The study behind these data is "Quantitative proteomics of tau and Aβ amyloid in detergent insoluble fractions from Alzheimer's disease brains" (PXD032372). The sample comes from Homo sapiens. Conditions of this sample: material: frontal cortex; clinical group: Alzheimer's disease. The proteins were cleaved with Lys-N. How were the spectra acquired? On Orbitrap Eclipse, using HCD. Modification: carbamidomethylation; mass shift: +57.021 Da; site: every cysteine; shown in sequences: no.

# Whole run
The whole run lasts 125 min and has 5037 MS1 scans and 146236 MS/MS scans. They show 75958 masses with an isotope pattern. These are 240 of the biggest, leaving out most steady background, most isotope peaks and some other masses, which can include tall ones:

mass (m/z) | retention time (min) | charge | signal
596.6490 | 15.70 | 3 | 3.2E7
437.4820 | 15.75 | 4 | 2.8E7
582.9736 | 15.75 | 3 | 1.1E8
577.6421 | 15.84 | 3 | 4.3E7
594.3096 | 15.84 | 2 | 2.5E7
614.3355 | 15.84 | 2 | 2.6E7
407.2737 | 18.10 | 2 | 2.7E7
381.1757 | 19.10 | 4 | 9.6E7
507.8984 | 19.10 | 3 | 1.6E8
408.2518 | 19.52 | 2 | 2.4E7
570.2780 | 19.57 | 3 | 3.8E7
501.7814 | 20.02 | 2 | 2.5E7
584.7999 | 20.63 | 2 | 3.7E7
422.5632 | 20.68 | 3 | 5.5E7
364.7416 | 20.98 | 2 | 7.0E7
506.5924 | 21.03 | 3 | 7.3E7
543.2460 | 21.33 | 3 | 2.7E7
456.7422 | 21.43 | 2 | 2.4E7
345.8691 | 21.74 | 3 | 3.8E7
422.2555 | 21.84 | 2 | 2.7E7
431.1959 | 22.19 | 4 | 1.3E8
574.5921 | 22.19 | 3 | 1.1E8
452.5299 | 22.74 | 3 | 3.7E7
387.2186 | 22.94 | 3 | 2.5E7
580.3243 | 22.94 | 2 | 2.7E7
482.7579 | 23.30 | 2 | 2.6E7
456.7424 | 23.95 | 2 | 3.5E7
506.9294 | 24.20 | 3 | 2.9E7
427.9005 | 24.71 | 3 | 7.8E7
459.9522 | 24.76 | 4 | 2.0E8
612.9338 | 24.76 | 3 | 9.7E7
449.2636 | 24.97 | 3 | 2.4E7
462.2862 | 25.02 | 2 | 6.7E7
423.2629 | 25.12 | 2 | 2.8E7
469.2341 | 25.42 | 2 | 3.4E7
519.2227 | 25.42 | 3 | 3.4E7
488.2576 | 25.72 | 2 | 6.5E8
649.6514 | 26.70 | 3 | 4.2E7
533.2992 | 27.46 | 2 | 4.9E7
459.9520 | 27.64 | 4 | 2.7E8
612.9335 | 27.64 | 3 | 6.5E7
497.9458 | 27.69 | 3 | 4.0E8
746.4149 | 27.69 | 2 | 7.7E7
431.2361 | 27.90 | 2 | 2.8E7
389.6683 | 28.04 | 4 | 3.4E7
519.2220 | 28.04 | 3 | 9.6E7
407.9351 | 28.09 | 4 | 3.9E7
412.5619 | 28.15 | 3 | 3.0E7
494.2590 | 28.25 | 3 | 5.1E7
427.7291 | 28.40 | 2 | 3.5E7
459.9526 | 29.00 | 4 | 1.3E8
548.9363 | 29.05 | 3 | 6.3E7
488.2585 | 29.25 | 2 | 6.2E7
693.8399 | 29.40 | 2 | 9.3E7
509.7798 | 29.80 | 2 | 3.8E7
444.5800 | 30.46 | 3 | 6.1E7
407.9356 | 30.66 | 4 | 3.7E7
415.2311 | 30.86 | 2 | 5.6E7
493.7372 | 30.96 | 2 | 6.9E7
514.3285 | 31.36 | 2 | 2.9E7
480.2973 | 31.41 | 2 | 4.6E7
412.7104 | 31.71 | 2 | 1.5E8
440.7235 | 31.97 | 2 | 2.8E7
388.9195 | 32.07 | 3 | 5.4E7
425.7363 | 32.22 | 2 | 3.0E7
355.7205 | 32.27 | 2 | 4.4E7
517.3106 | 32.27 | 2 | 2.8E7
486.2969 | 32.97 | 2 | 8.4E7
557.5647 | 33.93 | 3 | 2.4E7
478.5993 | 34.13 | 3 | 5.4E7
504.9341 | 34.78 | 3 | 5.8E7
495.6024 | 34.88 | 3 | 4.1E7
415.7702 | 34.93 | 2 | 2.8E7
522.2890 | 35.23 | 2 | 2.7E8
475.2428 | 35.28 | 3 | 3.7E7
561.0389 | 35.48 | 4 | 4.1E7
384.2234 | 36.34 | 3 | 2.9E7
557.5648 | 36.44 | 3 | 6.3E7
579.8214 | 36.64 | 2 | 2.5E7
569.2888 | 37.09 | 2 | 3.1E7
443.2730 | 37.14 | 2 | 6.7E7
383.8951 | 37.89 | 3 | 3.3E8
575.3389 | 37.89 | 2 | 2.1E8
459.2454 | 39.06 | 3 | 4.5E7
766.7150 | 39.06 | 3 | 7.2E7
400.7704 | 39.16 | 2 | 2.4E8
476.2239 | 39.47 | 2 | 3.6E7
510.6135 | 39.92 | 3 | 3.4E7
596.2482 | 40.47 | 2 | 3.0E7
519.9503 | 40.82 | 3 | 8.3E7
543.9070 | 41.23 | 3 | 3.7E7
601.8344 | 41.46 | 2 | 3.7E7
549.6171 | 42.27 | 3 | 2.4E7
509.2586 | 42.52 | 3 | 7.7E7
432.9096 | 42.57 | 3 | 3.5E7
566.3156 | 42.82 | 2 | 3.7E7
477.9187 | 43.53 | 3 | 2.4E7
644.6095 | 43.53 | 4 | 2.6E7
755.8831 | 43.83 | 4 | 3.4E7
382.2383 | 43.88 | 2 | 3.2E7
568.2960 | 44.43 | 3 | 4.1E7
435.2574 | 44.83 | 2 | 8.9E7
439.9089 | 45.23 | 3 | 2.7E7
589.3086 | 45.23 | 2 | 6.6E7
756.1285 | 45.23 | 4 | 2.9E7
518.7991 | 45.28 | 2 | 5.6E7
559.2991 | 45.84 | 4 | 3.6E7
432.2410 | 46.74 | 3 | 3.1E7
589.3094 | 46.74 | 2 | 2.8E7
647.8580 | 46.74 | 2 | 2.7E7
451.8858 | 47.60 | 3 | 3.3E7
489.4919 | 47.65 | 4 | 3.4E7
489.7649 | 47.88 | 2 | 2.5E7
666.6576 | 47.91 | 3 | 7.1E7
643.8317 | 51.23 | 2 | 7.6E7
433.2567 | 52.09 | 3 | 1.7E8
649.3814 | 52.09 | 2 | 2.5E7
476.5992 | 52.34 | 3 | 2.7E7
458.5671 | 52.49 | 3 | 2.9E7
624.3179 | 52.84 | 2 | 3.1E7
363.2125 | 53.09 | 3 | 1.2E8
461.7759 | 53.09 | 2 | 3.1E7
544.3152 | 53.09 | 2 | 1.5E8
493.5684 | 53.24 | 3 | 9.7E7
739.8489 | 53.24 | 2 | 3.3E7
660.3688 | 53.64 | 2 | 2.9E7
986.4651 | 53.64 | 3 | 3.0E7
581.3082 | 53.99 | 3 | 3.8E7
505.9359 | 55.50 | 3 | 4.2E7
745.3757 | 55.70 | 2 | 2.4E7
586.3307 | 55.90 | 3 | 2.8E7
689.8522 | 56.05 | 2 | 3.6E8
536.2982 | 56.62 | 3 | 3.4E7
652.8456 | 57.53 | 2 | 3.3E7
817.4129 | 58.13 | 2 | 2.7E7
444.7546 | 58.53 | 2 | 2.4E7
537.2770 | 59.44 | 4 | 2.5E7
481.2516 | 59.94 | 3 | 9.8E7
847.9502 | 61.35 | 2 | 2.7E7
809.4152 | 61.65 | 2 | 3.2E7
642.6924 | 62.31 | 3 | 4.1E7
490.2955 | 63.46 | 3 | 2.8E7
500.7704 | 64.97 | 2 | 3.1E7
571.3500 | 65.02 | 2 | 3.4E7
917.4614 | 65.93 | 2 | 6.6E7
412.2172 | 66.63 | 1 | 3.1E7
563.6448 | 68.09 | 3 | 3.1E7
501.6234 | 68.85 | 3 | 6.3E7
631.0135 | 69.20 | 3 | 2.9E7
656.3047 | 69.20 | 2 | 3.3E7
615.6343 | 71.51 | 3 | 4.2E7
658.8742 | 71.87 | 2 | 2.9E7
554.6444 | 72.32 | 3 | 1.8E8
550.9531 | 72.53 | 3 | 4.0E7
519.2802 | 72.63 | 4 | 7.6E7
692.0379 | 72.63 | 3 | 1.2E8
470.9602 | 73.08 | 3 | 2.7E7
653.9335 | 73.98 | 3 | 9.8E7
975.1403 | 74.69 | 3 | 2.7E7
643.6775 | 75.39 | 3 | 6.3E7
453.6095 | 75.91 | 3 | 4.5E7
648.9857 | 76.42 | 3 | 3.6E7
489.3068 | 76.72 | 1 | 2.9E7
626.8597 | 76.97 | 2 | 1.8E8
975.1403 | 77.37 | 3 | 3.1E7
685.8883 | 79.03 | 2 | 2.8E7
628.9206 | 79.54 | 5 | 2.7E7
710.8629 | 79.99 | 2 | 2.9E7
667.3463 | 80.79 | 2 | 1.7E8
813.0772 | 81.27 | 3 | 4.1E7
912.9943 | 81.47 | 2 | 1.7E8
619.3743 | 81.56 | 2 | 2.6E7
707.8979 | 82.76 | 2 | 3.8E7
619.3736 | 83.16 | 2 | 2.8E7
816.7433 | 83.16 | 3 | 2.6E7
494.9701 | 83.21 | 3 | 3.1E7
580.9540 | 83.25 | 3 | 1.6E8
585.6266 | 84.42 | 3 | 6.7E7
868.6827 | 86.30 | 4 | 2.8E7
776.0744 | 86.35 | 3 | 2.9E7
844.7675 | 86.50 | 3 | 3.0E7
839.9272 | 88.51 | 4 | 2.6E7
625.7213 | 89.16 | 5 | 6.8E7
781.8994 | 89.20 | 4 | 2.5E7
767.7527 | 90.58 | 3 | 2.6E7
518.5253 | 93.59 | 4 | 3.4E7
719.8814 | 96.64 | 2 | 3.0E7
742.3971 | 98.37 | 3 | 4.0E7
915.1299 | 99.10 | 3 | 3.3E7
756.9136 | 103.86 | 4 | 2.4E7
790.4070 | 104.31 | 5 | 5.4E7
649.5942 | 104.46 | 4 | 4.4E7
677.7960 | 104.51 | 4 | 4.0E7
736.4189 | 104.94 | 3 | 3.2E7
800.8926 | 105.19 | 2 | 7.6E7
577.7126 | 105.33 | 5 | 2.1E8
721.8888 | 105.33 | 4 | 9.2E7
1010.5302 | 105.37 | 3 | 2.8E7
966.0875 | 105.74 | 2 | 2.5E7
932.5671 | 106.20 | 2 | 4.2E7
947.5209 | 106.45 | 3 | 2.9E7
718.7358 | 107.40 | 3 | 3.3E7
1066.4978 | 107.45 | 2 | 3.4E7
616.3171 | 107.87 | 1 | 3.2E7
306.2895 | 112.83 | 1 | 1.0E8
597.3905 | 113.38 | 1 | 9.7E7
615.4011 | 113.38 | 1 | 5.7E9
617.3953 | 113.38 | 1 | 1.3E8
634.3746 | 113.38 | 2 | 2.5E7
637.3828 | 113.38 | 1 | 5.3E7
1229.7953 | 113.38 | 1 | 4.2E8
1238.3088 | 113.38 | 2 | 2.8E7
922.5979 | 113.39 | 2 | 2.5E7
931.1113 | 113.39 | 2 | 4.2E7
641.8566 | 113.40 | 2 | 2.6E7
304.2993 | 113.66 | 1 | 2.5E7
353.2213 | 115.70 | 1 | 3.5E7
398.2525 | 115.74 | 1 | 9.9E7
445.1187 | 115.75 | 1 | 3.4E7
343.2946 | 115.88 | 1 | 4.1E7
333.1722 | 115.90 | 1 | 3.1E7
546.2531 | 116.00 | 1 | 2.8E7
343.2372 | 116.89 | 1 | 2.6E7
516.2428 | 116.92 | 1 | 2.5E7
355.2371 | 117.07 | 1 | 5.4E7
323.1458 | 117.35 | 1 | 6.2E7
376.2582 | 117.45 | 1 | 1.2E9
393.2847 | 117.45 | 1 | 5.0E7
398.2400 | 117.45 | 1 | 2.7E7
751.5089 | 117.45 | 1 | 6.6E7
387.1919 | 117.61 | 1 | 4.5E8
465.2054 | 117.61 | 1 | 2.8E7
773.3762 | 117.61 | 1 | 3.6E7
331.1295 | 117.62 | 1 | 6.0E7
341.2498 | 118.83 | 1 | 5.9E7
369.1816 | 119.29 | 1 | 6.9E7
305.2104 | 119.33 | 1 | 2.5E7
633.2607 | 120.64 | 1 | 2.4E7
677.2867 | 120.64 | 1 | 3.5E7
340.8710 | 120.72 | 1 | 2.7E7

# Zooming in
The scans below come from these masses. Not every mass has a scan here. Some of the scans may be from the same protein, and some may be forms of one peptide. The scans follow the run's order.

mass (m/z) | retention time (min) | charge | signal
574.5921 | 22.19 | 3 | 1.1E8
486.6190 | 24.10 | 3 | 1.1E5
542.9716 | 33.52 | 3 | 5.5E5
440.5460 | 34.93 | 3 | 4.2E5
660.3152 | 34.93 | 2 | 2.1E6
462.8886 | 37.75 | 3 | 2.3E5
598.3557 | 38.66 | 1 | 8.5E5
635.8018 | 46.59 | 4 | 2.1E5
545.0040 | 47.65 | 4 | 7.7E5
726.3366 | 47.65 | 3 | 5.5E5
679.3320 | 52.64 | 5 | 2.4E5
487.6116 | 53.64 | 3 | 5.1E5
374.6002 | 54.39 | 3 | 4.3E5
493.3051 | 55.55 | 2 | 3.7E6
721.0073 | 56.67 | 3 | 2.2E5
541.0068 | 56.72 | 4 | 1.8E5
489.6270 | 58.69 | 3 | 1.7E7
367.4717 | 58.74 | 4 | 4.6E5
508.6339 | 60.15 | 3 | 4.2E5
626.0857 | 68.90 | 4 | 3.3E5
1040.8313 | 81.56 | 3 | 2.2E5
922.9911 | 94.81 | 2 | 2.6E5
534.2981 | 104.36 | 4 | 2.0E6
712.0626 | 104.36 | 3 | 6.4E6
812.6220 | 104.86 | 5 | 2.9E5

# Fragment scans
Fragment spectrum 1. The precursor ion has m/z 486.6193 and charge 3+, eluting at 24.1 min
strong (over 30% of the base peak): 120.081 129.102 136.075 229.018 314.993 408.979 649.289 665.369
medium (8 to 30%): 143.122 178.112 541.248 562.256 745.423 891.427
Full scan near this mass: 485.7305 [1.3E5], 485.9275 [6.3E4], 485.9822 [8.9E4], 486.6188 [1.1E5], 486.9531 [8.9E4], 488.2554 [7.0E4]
Peak annotations: 562.256 y5 | 649.289 y6 +S | 891.427 y8 +NK | 665.369 y12^2
Proposed peptide: KLVLINKSGNRSE
Probability: 90%

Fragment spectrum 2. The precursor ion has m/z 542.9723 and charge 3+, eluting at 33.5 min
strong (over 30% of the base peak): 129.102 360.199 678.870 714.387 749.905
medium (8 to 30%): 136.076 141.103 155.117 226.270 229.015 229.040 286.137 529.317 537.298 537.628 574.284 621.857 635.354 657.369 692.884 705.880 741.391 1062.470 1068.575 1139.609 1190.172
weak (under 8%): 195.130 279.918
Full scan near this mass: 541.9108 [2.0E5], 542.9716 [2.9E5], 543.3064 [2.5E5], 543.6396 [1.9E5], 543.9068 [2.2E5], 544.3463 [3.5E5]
Peak annotations: 360.199 y3 +ARN | 635.354 y12^2 | 678.870 y13^2 +S | 714.387 y14^2 +A | 749.905 y15^2 +A | 741.391 y7-NH3 | 705.880 y14-NH3^2 | 537.298 p-NH3^3 | 286.137 internal-AVD | 537.628 p-NH3^3 iso1
Proposed peptide: KAASGALRNLAVDARN
Probability: 90%

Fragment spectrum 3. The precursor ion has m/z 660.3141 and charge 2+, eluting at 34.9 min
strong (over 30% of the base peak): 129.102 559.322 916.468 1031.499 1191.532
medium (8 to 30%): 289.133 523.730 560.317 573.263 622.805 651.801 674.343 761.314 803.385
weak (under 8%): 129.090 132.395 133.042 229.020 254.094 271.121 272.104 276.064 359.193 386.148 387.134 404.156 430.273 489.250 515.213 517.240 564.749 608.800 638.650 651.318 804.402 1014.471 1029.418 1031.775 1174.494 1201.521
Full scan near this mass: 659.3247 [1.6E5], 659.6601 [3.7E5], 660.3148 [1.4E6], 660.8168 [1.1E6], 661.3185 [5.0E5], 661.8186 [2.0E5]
Peak annotations: 430.273 y4 | 559.322 y5 +E | 674.343 y6 +D | 803.385 y7 +E | 916.468 y8 +L | 1031.499 y9 +D | 1191.532 y10 +C | 289.133 b2 +KC | 404.156 b3 +D | 517.240 b4 +L | 761.314 b6 +ED | 523.730 b8^2 +ER | 573.263 b9^2 +V | 622.805 b10^2 +V | 1014.471 y9-NH3 | 1174.494 y10-NH3 | 271.121 b2-H2O | 272.104 b2-NH3 | 386.148 b3-H2O | 387.134 b3-NH3 | 1029.418 b8-NH3 | 515.213 b8-NH3^2 | 564.749 b9-NH3^2 | 489.250 a4 | 651.318 p-H2O^2 | 651.801 p-NH3^2 | 276.064 internal-CD | 133.042 imm. C(cam)
Proposed peptide: KCDLEDERVVG
Probability: 99%

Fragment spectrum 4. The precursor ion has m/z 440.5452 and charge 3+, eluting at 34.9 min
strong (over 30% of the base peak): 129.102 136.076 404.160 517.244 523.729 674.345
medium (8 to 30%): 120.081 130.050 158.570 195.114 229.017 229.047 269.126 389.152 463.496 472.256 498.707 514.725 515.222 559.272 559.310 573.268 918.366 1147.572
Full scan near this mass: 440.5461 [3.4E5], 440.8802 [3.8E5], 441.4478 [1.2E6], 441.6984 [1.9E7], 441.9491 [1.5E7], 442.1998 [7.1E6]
The same neutral mass as scan 3, in a different charge state and at about the same time. The peaks in common include that scan's b3, b4, b8^2, b9^2 and y6.
Peak annotations: 674.345 y6 | 404.160 b3 +KCD | 517.244 b4 +L | 523.729 b8^2 | 573.268 b9^2 +V | 514.725 b8-H2O^2 | 515.222 b8-NH3^2
Proposed peptide: KCDLEDERVVG
Probability: 99%

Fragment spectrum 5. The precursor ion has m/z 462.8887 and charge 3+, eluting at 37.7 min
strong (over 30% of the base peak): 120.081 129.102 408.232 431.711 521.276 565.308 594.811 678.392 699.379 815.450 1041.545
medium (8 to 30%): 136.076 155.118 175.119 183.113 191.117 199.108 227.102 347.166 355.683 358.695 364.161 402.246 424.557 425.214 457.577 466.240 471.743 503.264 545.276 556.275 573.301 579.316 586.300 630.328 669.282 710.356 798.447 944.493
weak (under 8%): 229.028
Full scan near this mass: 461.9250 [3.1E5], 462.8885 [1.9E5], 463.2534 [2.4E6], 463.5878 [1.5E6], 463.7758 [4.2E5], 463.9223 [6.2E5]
Peak annotations: 175.119 y1 +R | 425.214 y3 +SY | 669.282 y5 +ED | 136.076 imm. Y
Proposed peptide: KYDPTIEDSYR
Probability: 90%
Likely also present: KAFPEHLYQRV/3 at m/z 463.25, with 402.246 y3 | 565.308 y4 | 573.301 b5 | 678.392 y5 | 815.450 y6 | 944.493 y7 | 1041.545 y8

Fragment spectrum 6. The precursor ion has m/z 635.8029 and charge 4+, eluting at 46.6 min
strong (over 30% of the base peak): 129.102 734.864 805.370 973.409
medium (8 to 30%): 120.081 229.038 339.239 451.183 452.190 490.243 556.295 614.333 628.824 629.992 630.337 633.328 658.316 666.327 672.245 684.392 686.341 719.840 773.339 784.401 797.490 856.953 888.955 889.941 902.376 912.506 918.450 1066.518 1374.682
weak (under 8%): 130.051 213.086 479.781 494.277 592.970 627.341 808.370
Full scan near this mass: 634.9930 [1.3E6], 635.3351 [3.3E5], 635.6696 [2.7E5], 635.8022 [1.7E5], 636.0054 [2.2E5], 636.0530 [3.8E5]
Peak annotations: 556.295 y4 | 684.392 y5 +K | 797.490 y6 +I | 912.506 y7 +D | 628.824 y10^2 +SEQ | 686.341 y11^2 +D | 734.864 y12^2 +P | 490.243 y12^3 | 784.401 y13^2 +V | 658.316 b6 | 773.339 b7 +D | 902.376 b8 +E | 973.409 b9 +A | 213.086 internal-PD | 339.239 internal-IKP | 672.245 internal-PDSEQD | 120.081 imm. F
Proposed peptide: KGDVEEDEAVPDSEQDIKPRFH
Probability: 99%

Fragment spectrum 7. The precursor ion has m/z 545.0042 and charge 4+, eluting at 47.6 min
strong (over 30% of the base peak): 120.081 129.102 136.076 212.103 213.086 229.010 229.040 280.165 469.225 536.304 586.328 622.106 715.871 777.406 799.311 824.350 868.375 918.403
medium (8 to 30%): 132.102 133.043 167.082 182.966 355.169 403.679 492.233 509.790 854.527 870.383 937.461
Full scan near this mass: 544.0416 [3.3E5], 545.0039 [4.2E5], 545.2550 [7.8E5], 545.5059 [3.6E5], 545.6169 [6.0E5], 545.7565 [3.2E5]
Peak annotations: 132.102 y1 +I | 129.102 b2^2 +KK | 777.406 b6 | 469.225 b7^2 +C | 868.375 b14^2 | 870.383 y15-H2O^2 | 133.043 imm. C(cam) | 136.076 imm. Y
Proposed peptide: KKYEDICPSTHNM(ox)DVPNI
Probability: 90%

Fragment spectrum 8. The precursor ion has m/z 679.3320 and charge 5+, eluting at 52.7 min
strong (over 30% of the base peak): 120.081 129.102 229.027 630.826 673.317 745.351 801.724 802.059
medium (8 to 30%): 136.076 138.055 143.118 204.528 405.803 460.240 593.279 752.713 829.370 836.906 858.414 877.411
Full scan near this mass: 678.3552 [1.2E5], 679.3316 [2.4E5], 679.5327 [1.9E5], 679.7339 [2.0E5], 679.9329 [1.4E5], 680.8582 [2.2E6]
Peak annotations: nothing assigned
Proposed peptide: unknown

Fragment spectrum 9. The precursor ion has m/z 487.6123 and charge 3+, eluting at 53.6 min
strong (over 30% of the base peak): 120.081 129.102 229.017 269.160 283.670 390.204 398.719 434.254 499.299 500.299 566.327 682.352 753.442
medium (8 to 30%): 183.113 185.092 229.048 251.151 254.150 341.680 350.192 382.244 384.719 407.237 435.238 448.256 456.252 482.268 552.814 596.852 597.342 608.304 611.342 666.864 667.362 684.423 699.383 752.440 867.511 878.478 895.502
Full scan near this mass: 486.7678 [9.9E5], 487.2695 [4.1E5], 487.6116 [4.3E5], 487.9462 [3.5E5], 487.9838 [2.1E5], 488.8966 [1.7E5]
Peak annotations: 269.160 y2 +HL | 382.244 y3 +L | 566.327 y5 +PS | 283.670 y5^2 | 666.864 y12^2 | 499.299 b4 | 699.383 b6 +EA | 350.192 b6^2 | 398.719 b7^2 +P | 895.502 b8 +V | 448.256 b8^2 | 251.151 y2-H2O | 482.268 b4-NH3 | 682.352 b6-NH3 | 341.680 b6-NH3^2 | 390.204 b7-NH3^2 | 878.478 b8-NH3 | 185.092 internal-PS | 435.238 internal-PSLH | 667.362 y12^2 iso1
Proposed peptide: KDVREAPVPSLHL
Probability: 99%

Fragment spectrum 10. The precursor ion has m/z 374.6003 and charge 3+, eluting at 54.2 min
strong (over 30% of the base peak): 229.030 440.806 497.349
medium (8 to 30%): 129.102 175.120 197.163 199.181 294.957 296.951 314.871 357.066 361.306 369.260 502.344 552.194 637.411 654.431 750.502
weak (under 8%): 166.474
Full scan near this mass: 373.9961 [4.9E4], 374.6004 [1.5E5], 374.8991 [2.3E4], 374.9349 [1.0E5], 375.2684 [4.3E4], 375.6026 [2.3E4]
Peak annotations: 175.120 y1 +R | 654.431 y5 | 440.806 y7^2 +IL | 497.349 y8^2 +I | 637.411 y5-NH3 | 750.502 y6-NH3
Proposed peptide: KIILPRLIR
Probability: 90%
Could also be: KLLLLRRPL (5%)

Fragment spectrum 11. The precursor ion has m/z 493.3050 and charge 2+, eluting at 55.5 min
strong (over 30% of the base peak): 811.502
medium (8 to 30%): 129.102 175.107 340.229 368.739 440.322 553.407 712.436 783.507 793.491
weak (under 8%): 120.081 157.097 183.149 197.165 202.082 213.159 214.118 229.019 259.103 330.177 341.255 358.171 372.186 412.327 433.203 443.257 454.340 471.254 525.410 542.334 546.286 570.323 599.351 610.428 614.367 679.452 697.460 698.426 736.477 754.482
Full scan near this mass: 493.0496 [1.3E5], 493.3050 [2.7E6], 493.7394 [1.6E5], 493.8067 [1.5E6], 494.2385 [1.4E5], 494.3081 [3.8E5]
Peak annotations: 175.107 y2 +VG | 433.203 y6 | 546.286 y7 +L | 341.255 b3 +KLV | 440.322 b4 +V | 553.407 b5 +L | 610.428 b6 +G | 697.460 b7 +S | 754.482 b8 +G | 811.502 b9 +G | 157.097 y2-H2O | 214.118 y3-H2O | 358.171 y5-H2O | 679.452 b7-H2O | 340.229 b7-H2O^2 | 736.477 b8-H2O | 368.739 b8-H2O^2 | 793.491 b9-H2O | 412.327 a4 | 525.410 a5 | 783.507 a9 | 202.082 internal-GSG | 213.159 internal-LV | 259.103 internal-GSGG
Proposed peptide: KLVVLGSGGVG
Probability: 99%

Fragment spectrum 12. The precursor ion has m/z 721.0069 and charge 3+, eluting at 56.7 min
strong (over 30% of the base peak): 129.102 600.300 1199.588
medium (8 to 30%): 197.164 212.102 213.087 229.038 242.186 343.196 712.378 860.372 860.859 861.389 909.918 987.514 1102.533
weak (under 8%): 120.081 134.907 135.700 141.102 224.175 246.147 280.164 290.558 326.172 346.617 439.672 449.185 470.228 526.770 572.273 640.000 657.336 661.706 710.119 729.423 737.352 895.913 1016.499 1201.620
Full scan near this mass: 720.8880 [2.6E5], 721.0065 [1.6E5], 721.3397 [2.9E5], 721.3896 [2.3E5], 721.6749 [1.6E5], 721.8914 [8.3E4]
Peak annotations: 246.147 y2 +NI | 343.196 y3 +P | 470.228 y8^2 | 129.102 b2^2 +KK | 737.352 b12^2 | 860.372 b14^2 +MD | 909.918 b15^2 +V | 326.172 y3-NH3 | 1016.499 b8-H2O
Proposed peptide: KKYEDICPSTHNMDVPNI
Probability: 90%

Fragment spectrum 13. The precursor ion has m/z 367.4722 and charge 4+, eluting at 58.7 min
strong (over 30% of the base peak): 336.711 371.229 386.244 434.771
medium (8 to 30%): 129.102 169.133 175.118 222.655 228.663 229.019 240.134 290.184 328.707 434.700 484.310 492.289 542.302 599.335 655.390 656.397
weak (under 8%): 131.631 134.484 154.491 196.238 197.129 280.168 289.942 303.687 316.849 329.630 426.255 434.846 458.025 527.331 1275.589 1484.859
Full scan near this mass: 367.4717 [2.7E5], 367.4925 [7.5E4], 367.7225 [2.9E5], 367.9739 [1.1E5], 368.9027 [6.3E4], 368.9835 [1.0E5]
Peak annotations: 175.118 y1 +R | 222.655 y3^2 +RI | 280.168 y4^2 +D | 336.711 y5^2 +L | 386.244 y6^2 +V | 434.771 y7^2 +P | 290.184 y7^3 | 492.289 y8^2 +D | 371.229 b3 +KEI | 484.310 b4 +I | 599.335 b5 +D | 542.302 y4-NH3 | 655.390 y5-NH3 | 426.255 y7-NH3^2 | 240.134 b2-H2O | 169.133 internal-PV-CO | 197.129 internal-PV
Proposed peptide: KEIIDPVLDRIR
Probability: 99%

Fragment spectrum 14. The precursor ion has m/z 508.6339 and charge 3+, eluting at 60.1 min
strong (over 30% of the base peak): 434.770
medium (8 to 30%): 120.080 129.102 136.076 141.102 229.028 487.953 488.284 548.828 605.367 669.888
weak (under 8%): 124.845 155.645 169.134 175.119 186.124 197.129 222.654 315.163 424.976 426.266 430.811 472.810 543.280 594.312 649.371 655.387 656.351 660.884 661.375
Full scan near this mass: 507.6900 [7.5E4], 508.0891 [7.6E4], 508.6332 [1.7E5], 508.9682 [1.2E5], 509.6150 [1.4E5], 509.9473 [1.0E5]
Compared with scan 13, this peptide measures about 57.02 Da heavier. The peaks in common include that scan's y1, y3^2 and y7^2. Moved by the same mass: that scan's b5 to 656.351 (b6 here).
Peak annotations: 175.119 y1 +R | 222.654 y3^2 +RI | 434.770 y7^2 | 548.828 y9^2 +ID | 605.367 y10^2 +I | 669.888 y11^2 +E | 186.124 b2 +GK | 315.163 b3 +E | 656.351 b6 +IID | 655.387 y5-NH3 | 660.884 y11-H2O^2 | 661.375 y11-NH3^2 | 169.134 internal-PV-CO | 197.129 internal-PV
Proposed peptide: GKEIIDPVLDRIR
Probability: 90%

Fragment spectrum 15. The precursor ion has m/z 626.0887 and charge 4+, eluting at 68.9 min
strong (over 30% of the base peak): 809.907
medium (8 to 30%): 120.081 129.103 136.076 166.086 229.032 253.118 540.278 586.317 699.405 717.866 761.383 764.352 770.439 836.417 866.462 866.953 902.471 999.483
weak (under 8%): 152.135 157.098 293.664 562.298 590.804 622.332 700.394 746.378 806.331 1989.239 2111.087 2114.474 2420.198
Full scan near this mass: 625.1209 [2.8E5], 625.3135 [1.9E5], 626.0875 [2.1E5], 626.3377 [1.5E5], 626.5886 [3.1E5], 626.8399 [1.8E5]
Peak annotations: 717.866 y14^2 | 761.383 y15^2 +S | 809.907 y16^2 +P | 540.278 y16^3 | 866.462 y17^2 +L | 586.317 b5 | 293.664 b5^2 | 699.405 b6 +I | 770.439 b7 +A | 136.076 imm. Y
Proposed peptide: KTDIQIALPSGCYGRVAPRSGLAA
Probability: 90%

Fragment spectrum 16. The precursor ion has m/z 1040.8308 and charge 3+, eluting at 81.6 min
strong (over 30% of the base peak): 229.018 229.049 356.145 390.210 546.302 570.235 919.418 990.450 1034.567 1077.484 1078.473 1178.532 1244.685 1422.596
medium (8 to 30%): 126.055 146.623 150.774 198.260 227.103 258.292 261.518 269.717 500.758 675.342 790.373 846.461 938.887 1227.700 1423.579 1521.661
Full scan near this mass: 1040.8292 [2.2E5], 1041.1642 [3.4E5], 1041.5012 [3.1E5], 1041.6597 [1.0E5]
Peak annotations: 390.210 y3 +SQR | 546.302 y5 +GV | 675.342 y6 +E | 790.373 y7 +D | 919.418 y8 +E | 990.450 y9 +A | 1077.484 y10 +S | 1178.532 y11 +T | 1422.596 y13 +DE | 1521.661 y14 +V | 938.887 y17^2 +PEE | 846.461 b7 | 1034.567 b9 +TS | 1244.685 b11 +PL | 1078.473 y20-H2O^2 | 227.103 internal-PE | 356.145 internal-PEE
Proposed peptide: KVLDNYLTSPLPEEVDETSAEDEGVSQR
Probability: 90%

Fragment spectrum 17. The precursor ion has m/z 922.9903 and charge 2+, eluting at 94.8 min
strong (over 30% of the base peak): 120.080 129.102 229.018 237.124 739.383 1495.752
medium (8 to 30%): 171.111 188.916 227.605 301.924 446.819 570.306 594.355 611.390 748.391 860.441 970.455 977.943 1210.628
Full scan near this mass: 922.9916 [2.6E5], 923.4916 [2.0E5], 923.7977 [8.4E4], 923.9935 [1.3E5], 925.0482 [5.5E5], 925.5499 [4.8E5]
Peak annotations: 237.124 y2 +FA | 611.390 b6 | 570.306 b11^2 | 1210.628 b12 +A | 1495.752 b15 +GLD | 748.391 b15^2 | 594.355 b6-NH3 | 739.383 b15-H2O^2 | 171.111 internal-GL | 120.080 imm. F
Proposed peptide: KLAALNPESNTAGLDIFA
Probability: 90%

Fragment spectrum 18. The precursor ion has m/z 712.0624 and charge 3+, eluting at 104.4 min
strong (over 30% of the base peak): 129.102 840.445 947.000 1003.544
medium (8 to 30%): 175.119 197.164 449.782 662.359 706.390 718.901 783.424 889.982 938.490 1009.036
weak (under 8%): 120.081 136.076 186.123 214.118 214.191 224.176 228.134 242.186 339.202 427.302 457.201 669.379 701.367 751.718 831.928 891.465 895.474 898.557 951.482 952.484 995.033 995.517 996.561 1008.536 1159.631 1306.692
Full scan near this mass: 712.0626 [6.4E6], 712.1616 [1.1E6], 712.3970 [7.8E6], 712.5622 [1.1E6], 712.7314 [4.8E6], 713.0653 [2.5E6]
Peak annotations: 175.119 y1 +R | 898.557 y7 | 449.782 y7^2 | 662.359 y10^2 +FYD | 718.901 y11^2 +I | 783.424 y12^2 +E | 840.445 y13^2 +N | 889.982 y14^2 +V | 947.000 y15^2 +N | 1003.544 y16^2 +I | 242.186 b2 +KI | 669.379 y5-NH3 | 996.561 y8-NH3 | 1306.692 y10-NH3 | 831.928 y13-NH3^2 | 938.490 y15-NH3^2 | 995.033 y16-NH3^2 | 224.176 b2-H2O | 339.202 b3-NH3 | 214.191 a2 | 706.390 p-NH3^3 | 186.123 internal-NV-CO | 214.118 internal-NV | 228.134 internal-IN | 457.201 internal-NVNE | 120.081 imm. F | 136.076 imm. Y
Proposed peptide: KINVNEIFYDLVRQINR
Probability: 99%

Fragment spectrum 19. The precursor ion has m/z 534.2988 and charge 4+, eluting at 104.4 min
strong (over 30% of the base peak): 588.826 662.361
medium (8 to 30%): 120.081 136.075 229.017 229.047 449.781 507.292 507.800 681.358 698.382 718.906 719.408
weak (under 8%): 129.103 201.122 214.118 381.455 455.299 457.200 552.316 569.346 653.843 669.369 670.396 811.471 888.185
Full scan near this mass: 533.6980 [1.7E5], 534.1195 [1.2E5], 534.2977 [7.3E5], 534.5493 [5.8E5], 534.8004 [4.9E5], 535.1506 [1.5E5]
Same neutral mass as scan 18, at another charge and at about the same time. Shared peaks include that scan's y7^2, y10^2 and y11^2.
Peak annotations: 449.781 y7^2 | 507.292 y8^2 +D | 588.826 y9^2 +Y | 662.361 y10^2 +F | 718.906 y11^2 +I | 669.369 y16^3 | 455.299 b4 | 569.346 b5 +N | 698.382 b6 +E | 811.471 b7 +I | 653.843 y10-NH3^2 | 552.316 b5-NH3 | 681.358 b6-NH3 | 214.118 internal-NV | 120.081 imm. F | 136.075 imm. Y | 719.408 y11^2 iso1
Proposed peptide: KINVNEIFYDLVRQINR
Probability: 99%

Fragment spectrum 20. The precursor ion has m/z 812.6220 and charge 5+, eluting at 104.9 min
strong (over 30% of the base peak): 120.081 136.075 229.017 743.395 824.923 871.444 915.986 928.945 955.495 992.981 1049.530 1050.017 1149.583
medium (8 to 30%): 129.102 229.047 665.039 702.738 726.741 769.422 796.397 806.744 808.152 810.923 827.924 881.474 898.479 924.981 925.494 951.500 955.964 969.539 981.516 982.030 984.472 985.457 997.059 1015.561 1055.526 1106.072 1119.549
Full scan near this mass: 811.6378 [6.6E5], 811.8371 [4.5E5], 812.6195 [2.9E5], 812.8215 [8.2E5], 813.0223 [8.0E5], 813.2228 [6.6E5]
Peak annotations: 969.539 y9 | 827.924 y15^2 | 871.444 y16^2 +S | 928.945 y17^2 +D | 992.981 y18^2 +Q | 1049.530 y19^2 +L | 1106.072 y20^2 +L | 1149.583 y21^2 +S | 1015.561 b8 | 743.395 b13^2 | 824.923 b14^2 +Y | 881.474 b15^2 +L | 924.981 b16^2 +S | 981.516 b17^2 +L | 984.472 y18-NH3^2 | 915.986 b16-H2O^2 | 120.081 imm. F | 136.075 imm. Y
Proposed peptide: KRNDFQLIGIQDGYLSLLQDSGEVREDLRLPEGDLG
Probability: 90%

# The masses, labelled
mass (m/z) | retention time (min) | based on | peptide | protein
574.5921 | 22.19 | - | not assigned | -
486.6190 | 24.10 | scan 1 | KLVLINKSGNRSE | CTNND1
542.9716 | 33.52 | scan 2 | KAASGALRNLAVDARN | CTNND1
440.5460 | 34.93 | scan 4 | KCDLEDERVVG | RAP1A (or a close relative)
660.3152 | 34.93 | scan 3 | KCDLEDERVVG | RAP1A (or a close relative)
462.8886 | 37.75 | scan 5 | KYDPTIEDSYR | RAP1A (or a close relative)
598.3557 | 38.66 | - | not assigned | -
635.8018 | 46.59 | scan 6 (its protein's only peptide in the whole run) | KGDVEEDEAVPDSEQDIKPRFH | TNPO2 (rests on one peptide)
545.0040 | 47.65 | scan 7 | KKYEDICPSTHNM(ox)DVPNI | EIF5A (or a close relative)
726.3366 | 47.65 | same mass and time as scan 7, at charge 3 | KKYEDICPSTHNM(ox)DVPNI | EIF5A (or a close relative)
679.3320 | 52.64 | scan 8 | not assigned | -
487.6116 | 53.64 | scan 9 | KDVREAPVPSLHL | ADISSP
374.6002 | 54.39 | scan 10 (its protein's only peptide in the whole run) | KIILPRLIR | IAH1 (rests on one peptide)
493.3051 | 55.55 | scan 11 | KLVVLGSGGVG | RAP1A (or a close relative)
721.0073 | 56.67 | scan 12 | KKYEDICPSTHNMDVPNI | EIF5A (or a close relative)
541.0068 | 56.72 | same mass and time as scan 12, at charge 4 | KKYEDICPSTHNMDVPNI | EIF5A (or a close relative)
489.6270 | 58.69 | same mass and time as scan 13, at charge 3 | KEIIDPVLDRIR | TUBA4A
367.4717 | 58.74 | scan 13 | KEIIDPVLDRIR | TUBA4A
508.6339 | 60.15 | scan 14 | GKEIIDPVLDRIR | -
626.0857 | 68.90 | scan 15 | KTDIQIALPSGCYGRVAPRSGLAA | DUT
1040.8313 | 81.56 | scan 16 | KVLDNYLTSPLPEEVDETSAEDEGVSQR | CLIC1
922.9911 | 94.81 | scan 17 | KLAALNPESNTAGLDIFA | CLIC1
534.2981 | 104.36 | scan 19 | KINVNEIFYDLVRQINR | RAP1A (or a close relative)
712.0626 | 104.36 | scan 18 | KINVNEIFYDLVRQINR | RAP1A (or a close relative)
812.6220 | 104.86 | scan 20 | KRNDFQLIGIQDGYLSLLQDSGEVREDLRLPEGDLG | EIF5A

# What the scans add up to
- Scans 1 and 2: 2 peptides of Catenin delta-1 (CTNND1, O60716). These scans cover residues 728-743 and 804-816 of its 968 residues.
- Scans 3, 4, 5, 11, 18 and 19: 4 peptides of Ras-related protein Rap-1A (RAP1A, P62834). These scans cover residues 5-15, 31-41, 117-127 and 151-167 of its 184 residues. Each could also come from a close relative.
- Scans 7, 12 and 20: 2 peptides of Eukaryotic translation initiation factor 5A-1 (EIF5A, P63241). These scans cover residues 67-120 of its 154 residues. 1 of the peptides could also come from a close relative.
- Scans 16 and 17: 2 peptides of Chloride intracellular channel protein 1 (CLIC1, O00299). These scans cover residues 95-112 and 138-165 of its 241 residues.